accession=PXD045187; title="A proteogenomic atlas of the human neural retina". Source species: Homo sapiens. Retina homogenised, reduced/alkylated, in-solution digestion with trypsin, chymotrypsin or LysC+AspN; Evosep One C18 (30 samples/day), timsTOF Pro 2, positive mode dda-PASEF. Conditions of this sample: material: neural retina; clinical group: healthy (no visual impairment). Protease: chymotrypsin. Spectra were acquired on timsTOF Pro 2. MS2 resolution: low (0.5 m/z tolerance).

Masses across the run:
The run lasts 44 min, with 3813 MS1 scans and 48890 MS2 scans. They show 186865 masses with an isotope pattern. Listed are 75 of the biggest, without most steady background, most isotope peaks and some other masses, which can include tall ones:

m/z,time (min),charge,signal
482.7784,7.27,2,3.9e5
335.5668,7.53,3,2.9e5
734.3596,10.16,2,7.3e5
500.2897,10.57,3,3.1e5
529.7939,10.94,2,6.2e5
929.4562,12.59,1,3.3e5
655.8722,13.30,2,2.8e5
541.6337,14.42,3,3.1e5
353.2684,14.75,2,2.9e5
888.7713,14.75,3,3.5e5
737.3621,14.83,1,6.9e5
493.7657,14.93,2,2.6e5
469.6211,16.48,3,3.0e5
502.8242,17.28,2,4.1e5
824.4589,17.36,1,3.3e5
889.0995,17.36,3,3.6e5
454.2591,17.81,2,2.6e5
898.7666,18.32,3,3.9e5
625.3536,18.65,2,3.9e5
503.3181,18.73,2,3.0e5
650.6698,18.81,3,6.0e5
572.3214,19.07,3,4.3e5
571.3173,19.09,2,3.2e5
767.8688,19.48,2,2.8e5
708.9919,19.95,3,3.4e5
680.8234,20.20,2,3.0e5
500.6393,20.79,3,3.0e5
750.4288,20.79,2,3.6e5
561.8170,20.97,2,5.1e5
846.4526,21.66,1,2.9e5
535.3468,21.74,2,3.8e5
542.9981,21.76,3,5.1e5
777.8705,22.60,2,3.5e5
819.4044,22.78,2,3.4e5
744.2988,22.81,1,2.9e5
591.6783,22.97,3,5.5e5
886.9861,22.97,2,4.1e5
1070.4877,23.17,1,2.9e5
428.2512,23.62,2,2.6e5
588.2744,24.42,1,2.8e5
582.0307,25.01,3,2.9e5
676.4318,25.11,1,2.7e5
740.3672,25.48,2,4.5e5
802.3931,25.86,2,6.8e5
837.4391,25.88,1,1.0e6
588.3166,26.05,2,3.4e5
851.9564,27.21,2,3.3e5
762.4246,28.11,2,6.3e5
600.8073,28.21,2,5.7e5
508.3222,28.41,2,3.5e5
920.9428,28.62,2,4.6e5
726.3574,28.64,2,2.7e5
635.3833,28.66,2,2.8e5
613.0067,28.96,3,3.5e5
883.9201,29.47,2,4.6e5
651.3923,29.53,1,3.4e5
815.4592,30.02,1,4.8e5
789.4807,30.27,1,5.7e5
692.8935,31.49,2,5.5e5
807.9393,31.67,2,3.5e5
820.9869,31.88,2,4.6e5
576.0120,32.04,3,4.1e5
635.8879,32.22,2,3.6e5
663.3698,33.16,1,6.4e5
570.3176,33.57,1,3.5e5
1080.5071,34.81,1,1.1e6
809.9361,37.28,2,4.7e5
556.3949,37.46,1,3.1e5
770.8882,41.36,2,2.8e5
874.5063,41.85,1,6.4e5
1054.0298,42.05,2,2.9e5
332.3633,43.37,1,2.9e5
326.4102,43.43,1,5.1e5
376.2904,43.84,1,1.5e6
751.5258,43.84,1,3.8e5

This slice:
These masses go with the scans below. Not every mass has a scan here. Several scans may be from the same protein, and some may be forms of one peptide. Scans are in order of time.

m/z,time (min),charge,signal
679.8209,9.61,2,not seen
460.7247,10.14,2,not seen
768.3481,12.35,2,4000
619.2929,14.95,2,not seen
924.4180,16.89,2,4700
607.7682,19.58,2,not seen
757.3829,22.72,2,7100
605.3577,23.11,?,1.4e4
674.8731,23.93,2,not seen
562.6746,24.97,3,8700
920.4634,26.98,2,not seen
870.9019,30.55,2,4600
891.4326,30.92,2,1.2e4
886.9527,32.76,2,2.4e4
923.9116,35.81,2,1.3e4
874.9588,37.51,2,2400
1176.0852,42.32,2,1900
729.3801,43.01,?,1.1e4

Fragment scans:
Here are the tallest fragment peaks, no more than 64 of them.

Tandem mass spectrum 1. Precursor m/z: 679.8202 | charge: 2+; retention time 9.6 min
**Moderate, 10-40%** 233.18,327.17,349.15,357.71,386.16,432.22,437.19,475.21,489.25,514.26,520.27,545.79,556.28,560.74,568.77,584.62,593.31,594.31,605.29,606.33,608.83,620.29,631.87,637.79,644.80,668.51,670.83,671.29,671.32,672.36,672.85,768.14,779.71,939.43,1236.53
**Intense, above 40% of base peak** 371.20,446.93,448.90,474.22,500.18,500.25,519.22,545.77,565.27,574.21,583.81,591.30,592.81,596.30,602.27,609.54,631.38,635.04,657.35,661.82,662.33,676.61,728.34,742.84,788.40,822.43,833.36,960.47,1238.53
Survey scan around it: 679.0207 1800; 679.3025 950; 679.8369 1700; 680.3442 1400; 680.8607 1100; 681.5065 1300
Leading candidate: SSSTSSGRTSTSTL - 90%
From: Ubiquitin-associated protein 2-like (UBAP2L, Q14157)
Matched peaks: 233.18 = y2, 519.22 = b6-H2O, 592.81 = y12 2+, 670.83 = precursor-H2O 2+, 822.43 = y8

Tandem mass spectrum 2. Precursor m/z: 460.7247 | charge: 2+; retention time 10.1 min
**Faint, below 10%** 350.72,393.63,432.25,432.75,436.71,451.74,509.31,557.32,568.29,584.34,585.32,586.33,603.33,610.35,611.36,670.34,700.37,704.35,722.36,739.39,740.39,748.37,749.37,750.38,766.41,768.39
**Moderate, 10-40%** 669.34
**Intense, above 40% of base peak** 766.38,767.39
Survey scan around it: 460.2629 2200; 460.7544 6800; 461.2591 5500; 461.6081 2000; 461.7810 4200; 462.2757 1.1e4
Leading candidate: GPPTRTEY - 99%
From: Serine/arginine-rich splicing factor 4 (SRSF4, Q08170)
Matched peaks: 432.25 = y7 2+, 451.74 = precursor-H2O 2+, 509.31 = b5, 568.29 = y4, 610.35 = b6, 669.34 = y5, 670.34 = y5 isotope, 739.39 = b7, 740.39 = b7 isotope, 748.37 = y6-H2O, 749.37 = y6-NH3, 750.38 = y6-NH3 isotope, 766.38 = y6

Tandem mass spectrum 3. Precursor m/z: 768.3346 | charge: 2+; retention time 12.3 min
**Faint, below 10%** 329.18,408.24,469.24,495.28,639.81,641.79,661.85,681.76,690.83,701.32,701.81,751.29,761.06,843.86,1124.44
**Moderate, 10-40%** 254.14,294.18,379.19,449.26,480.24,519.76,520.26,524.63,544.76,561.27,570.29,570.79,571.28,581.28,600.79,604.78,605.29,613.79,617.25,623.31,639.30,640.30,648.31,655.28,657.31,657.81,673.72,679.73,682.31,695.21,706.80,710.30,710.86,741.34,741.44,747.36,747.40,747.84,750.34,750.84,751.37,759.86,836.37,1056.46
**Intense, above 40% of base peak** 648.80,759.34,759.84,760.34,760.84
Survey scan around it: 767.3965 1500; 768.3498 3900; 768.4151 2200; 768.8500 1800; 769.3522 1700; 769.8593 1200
Leading candidate: AAQHSQSGSTTTSSW - 99%
From: Ubiquitin-associated protein 2-like (UBAP2L, Q14157)
Matched peaks: 254.14 = b3-NH3, 379.19 = y3, 408.24 = b4, 480.24 = y4, 495.28 = b5, 581.28 = y5, 605.29 = b6-H2O, 623.31 = b6, 682.31 = y6, 710.30 = b7, 750.34 = b8-NH3, 759.34 = precursor-H2O 2+, 836.37 = b9-H2O, 1056.46 = b11

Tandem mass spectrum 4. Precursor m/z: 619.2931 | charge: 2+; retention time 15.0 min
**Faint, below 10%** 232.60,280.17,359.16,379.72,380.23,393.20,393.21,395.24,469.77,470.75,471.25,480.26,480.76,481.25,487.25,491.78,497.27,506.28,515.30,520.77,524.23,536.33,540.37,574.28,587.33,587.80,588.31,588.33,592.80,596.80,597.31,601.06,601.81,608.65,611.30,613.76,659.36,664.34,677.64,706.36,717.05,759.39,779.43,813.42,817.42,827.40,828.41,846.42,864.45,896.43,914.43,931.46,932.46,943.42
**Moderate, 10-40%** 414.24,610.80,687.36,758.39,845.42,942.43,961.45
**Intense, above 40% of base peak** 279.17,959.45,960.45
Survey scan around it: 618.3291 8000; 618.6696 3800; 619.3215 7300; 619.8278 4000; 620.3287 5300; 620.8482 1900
Leading candidate: TGRDGSLASNPY - 99%
From: Ubiquitin-associated protein 2-like (UBAP2L, Q14157)
Matched peaks: 279.17 = y2, 393.21 = y3, 414.24 = b9-H2O 2+, 480.26 = y4, 487.25 = b5, 574.28 = b6, 659.36 = a7, 664.34 = y6, 687.36 = b7, 758.39 = b8, 759.39 = b8 isotope, 817.42 = a9, 827.40 = b9-H2O, 845.42 = b9, 846.42 = b9 isotope, 931.46 = a10, 942.43 = b10-NH3, 943.42 = b10-NH3 isotope, 959.45 = b10, 960.45 = b10 isotope

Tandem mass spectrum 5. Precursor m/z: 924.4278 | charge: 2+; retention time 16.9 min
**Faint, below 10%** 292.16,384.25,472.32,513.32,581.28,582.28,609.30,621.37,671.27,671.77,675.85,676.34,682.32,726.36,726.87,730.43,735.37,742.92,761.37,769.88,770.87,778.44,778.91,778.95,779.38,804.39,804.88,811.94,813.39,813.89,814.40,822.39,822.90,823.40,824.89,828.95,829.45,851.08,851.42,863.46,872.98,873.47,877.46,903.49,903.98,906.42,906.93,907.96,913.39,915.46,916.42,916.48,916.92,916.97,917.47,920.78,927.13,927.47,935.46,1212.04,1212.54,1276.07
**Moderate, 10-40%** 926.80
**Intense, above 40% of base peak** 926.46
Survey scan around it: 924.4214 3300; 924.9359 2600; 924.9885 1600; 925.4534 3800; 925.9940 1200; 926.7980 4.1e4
Leading candidate: AQLAAQHSQSGSTTTSSW - 90%
From: Ubiquitin-associated protein 2-like (UBAP2L, Q14157)
Matched peaks: 581.28 = y5, 582.28 = y5 isotope, 682.32 = y6, 913.39 = y9

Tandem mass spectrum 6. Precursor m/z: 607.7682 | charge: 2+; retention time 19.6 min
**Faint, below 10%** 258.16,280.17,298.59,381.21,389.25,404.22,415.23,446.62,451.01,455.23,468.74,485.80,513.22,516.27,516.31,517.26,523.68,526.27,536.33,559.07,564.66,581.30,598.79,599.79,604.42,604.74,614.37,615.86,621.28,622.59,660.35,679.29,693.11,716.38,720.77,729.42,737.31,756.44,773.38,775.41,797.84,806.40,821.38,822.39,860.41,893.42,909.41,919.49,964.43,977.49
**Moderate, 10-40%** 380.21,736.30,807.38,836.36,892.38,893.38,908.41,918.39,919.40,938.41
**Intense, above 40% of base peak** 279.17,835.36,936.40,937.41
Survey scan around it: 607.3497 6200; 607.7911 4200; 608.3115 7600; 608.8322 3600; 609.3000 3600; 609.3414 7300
Leading candidate: DYREDGVTPY - 98%
From: Translationally-controlled tumor protein (TPT1, P13693)
Matched peaks: 279.17 = y2, 380.21 = y3, 598.79 = precursor-H2O 2+, 679.29 = b5, 736.30 = b6, 737.31 = b6 isotope, 807.38 = a7, 835.36 = b7, 836.36 = b7 isotope, 908.41 = a8, 918.39 = b8-H2O or y8-H2O, 936.40 = y8, 937.41 = y8 isotope

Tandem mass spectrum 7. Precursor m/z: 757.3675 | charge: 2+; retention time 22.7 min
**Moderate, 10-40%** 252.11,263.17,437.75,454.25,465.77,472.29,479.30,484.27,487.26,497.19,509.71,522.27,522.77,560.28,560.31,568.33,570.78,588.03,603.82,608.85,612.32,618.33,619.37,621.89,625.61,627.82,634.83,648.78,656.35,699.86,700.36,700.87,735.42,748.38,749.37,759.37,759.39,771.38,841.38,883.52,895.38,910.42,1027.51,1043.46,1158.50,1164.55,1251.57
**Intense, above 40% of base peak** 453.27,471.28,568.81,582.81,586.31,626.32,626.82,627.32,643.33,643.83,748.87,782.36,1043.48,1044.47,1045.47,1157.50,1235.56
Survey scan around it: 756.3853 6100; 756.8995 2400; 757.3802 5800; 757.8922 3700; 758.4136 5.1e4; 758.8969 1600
Leading candidate: DLKNPSDSAVHSPF - 99%
From: Ubiquitin-associated protein 2-like (UBAP2L, Q14157)
Matched peaks: 263.17 = y2, 453.27 = b4-H2O, 471.28 = b4, 472.29 = b4 isotope, 487.26 = y4, 522.27 = y10 2+, 568.33 = b5, 582.81 = b11 2+, 586.31 = y5, 626.32 = b12 2+, 627.32 = a6, 643.33 = y12 2+, 699.86 = y13 2+, 748.38 = precursor-H2O 2+, 841.38 = y8-H2O, 910.42 = b9-H2O, 1027.51 = b10, 1043.48 = y10, 1157.50 = y11, 1158.50 = y11 isotope, 1164.55 = b11, 1251.57 = b12

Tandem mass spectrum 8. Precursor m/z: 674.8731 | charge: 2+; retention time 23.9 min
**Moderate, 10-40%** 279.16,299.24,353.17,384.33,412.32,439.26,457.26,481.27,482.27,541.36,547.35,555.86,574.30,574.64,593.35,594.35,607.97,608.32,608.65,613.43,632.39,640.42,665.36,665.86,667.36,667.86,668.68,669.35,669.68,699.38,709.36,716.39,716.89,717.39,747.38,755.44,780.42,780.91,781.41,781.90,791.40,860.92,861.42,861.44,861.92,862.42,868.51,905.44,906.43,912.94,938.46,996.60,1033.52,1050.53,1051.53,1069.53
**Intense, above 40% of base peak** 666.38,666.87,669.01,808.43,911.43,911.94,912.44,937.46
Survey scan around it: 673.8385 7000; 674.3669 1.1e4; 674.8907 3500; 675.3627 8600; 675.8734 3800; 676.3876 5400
Leading candidate: GKILEVDLKNGY - 99%
From: Serine/arginine-rich splicing factor 4 (SRSF4, Q08170)
Matched peaks: 299.24 = b3, 353.17 = y3, 384.33 = a4, 412.32 = b4, 481.27 = y4, 482.27 = y4 isotope, 541.36 = b5, 594.35 = y5, 640.42 = b6, 665.86 = precursor-H2O 2+, 709.36 = y6, 755.44 = b7, 791.40 = y7-NH3, 808.43 = y7, 868.51 = b8, 937.46 = y8, 938.46 = y8 isotope, 996.60 = b9, 1033.52 = y9-NH3, 1050.53 = y9

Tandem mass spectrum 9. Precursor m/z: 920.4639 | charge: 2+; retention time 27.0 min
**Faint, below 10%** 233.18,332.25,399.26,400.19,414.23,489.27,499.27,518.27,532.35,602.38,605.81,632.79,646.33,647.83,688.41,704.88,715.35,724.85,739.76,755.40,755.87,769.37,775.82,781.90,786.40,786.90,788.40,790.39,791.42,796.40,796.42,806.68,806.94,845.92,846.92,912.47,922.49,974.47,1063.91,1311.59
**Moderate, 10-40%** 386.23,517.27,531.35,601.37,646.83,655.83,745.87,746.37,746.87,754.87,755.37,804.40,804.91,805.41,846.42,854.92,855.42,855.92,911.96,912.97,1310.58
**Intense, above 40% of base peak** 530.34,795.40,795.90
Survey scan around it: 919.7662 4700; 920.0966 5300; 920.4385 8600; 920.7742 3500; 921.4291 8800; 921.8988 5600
Leading candidate: AQVSMPAAHATSSAPTVTL - 99%
From: Cyclic AMP-responsive element-binding protein 1 (CREB1, P16220)
Matched peaks: 233.18 = y2, 332.25 = y3, 386.23 = b4, 489.27 = a5, 499.27 = b5-H2O, 517.27 = b5, 518.27 = b5 isotope, 530.34 = y5, 531.35 = y5 isotope, 601.37 = y6, 602.38 = y6 isotope, 655.83 = b14 2+, 688.41 = y7, 754.87 = b16 2+, 795.40 = b17-H2O 2+, 804.40 = b17 2+, 854.92 = b18 2+, 1310.58 = b14, 1311.59 = b14 isotope

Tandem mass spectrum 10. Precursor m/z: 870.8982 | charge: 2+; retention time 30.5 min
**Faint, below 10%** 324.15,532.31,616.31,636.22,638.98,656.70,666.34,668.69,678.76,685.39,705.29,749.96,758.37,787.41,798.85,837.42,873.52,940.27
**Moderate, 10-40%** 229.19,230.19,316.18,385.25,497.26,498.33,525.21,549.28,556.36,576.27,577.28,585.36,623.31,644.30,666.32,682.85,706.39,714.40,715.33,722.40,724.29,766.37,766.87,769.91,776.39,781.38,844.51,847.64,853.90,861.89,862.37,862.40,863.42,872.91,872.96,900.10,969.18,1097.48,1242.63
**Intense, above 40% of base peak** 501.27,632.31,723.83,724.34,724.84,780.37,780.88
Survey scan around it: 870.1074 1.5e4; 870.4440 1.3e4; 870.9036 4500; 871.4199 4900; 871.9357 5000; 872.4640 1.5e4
Leading candidate: RDLISHDEMFSDIY - 99%
From: Translationally-controlled tumor protein (TPT1, P13693)
Matched peaks: 385.25 = b3, 497.26 = y4, 498.33 = b4, 585.36 = b5, 644.30 = y5, 666.32 = b11 2+, 678.76 = y11 2+, 705.29 = b6-NH3, 722.40 = b6, 723.83 = b12 2+, 780.37 = b13 2+, 837.42 = b7, 861.89 = precursor-H2O 2+, 1097.48 = b9

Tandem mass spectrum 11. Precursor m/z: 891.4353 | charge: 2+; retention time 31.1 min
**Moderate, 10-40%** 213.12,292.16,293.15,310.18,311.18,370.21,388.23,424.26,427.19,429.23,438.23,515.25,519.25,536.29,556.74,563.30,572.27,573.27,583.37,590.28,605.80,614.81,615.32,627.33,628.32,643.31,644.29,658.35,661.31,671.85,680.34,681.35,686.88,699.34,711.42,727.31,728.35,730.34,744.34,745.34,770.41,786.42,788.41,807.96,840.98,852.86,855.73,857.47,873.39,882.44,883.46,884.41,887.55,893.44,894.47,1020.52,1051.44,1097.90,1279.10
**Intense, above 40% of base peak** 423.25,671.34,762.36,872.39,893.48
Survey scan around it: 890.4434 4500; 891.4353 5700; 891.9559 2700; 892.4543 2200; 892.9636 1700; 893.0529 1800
Leading candidate: TMTNAAATQPGTTILQY - 90%
From: Cyclic AMP-responsive element-binding protein 1 (CREB1, P16220)
Matched peaks: 292.16 = y2-H2O, 293.15 = y2-NH3, 310.18 = y2, 423.25 = y3, 424.26 = y3 isotope, 519.25 = b5, 536.29 = y4, 572.27 = b6-H2O, 573.27 = b6-NH3, 590.28 = b6, 643.31 = b7-H2O, 644.29 = b7-NH3, 661.31 = b7, 744.34 = b8-H2O, 762.36 = b8, 872.39 = b9-H2O, 882.44 = precursor-H2O 2+, 1020.52 = y9

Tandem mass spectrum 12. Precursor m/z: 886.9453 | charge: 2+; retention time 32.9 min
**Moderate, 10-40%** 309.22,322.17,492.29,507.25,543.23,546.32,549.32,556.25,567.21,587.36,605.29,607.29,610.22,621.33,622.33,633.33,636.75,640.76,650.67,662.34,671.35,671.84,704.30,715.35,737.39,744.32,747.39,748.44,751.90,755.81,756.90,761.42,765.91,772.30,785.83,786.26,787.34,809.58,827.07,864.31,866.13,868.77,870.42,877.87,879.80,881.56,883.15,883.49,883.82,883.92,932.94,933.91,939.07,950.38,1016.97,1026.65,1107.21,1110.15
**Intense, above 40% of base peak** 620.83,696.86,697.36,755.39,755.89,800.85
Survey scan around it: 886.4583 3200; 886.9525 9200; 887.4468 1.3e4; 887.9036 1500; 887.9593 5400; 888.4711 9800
Leading candidate: no reliable match

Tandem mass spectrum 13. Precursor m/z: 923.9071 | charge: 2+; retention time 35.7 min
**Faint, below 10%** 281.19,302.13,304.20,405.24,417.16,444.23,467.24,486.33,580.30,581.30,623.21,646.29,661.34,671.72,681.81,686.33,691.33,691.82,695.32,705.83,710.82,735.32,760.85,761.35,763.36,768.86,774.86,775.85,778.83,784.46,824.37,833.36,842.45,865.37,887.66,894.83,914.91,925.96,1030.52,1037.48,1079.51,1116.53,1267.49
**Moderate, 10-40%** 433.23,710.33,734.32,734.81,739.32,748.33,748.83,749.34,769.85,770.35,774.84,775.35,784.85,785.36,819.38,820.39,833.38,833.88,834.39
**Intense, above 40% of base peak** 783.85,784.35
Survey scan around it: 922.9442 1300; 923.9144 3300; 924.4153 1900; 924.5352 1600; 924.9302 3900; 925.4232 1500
Leading candidate: GFVEFDDLRDADDAVY - 99%
From: Serine/arginine-rich splicing factor 4 (SRSF4, Q08170)
Matched peaks: 281.19 = y2, 304.20 = b3, 405.24 = a4, 433.23 = b4, 467.24 = y4, 580.30 = b5, 695.32 = b6, 748.33 = b13 2+, 783.85 = b14 2+, 833.38 = b15 2+, 914.91 = precursor-H2O 2+, 1037.48 = y9, 1079.51 = b9, 1267.49 = y11

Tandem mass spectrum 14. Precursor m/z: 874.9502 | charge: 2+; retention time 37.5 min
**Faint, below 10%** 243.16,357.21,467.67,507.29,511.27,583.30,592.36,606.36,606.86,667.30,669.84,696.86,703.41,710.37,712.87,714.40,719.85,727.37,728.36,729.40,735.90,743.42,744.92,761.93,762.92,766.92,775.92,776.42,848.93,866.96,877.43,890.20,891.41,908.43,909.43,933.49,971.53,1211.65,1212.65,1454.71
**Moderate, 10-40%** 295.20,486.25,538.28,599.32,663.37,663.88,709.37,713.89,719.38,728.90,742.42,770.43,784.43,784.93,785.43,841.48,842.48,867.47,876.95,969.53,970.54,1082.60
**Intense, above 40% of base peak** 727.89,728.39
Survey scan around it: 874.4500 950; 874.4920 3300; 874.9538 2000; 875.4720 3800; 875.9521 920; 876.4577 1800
Leading candidate: EIERTIVQLENEIY - 99%
From: Pre-mRNA-splicing factor SPF27 (BCAS2, O75934)
Matched peaks: 243.16 = b2, 295.20 = y2, 511.27 = b4-NH3, 538.28 = y4, 606.36 = b10 2+, 663.37 = b11 2+, 667.30 = y5, 714.40 = a6, 727.89 = b12 2+, 742.42 = b6, 743.42 = b6 isotope, 744.92 = y12-H2O 2+, 784.43 = b13 2+, 841.48 = b7, 842.48 = b7 isotope, 891.41 = y7-NH3, 908.43 = y7, 969.53 = b8, 1082.60 = b9, 1211.65 = b10, 1454.71 = b12

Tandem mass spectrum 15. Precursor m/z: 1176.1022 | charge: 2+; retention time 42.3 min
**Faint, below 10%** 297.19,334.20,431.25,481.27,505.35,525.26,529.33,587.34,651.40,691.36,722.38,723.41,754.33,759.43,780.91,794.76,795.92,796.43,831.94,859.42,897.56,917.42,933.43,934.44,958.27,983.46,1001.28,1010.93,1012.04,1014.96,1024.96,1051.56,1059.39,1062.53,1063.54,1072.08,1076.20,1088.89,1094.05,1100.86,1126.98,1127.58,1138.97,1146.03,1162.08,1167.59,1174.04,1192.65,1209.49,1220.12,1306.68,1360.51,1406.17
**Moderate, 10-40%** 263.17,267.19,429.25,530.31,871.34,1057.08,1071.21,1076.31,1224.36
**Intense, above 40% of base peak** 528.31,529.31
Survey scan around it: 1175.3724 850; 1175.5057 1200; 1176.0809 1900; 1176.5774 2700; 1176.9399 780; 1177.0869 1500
Leading candidate: NLPSALGSGGPINPATAAAYPPAPF - 90%
From: Ubiquitin-associated protein 2-like (UBAP2L, Q14157)
Matched peaks: 263.17 = y2, 297.19 = a3, 334.20 = y3, 431.25 = y4, 528.31 = y5, 529.31 = y5 isotope, 691.36 = y6, 722.38 = b8-H2O, 723.41 = b8-NH3, 933.43 = b11-H2O, 1076.31 = y11

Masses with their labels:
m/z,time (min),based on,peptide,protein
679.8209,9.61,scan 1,SSSTSSGRTSTSTL,UBAP2L
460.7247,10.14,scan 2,GPPTRTEY,SRSF4
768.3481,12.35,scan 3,AAQHSQSGSTTTSSW,UBAP2L
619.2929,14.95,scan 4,TGRDGSLASNPY,UBAP2L
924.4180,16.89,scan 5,AQLAAQHSQSGSTTTSSW,UBAP2L
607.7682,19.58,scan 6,DYREDGVTPY,TPT1
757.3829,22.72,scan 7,DLKNPSDSAVHSPF,UBAP2L
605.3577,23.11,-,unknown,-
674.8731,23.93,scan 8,GKILEVDLKNGY,SRSF4
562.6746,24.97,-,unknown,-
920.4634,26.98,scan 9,AQVSMPAAHATSSAPTVTL,CREB1
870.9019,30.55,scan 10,RDLISHDEMFSDIY,TPT1
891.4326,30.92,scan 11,TMTNAAATQPGTTILQY,CREB1
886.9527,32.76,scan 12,unknown,-
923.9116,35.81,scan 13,GFVEFDDLRDADDAVY,SRSF4
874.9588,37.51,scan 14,EIERTIVQLENEIY,BCAS2
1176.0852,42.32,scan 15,NLPSALGSGGPINPATAAAYPPAPF,UBAP2L
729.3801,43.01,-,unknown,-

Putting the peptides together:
- Scans 1, 3, 4, 5, 7 and 15: 6 peptides of Ubiquitin-associated protein 2-like (UBAP2L, Q14157). These scans cover residues 373-390, 405-418, 705-718, 847-858 and 1008-1032 of its 1087 residues.
- Scans 2, 8 and 13: 3 peptides of Serine/arginine-rich splicing factor 4 (SRSF4, Q08170). These scans cover residues 26-53 and 97-104 of its 494 residues.
- Scans 6 and 10: 2 peptides of Translationally-controlled tumor protein (TPT1, P13693). These scans cover residues 5-18 and 150-159 of its 172 residues.
- Scans 9 and 11: 2 peptides of Cyclic AMP-responsive element-binding protein 1 (CREB1, P16220). These scans cover residues 37-55 and 194-210 of its 327 residues.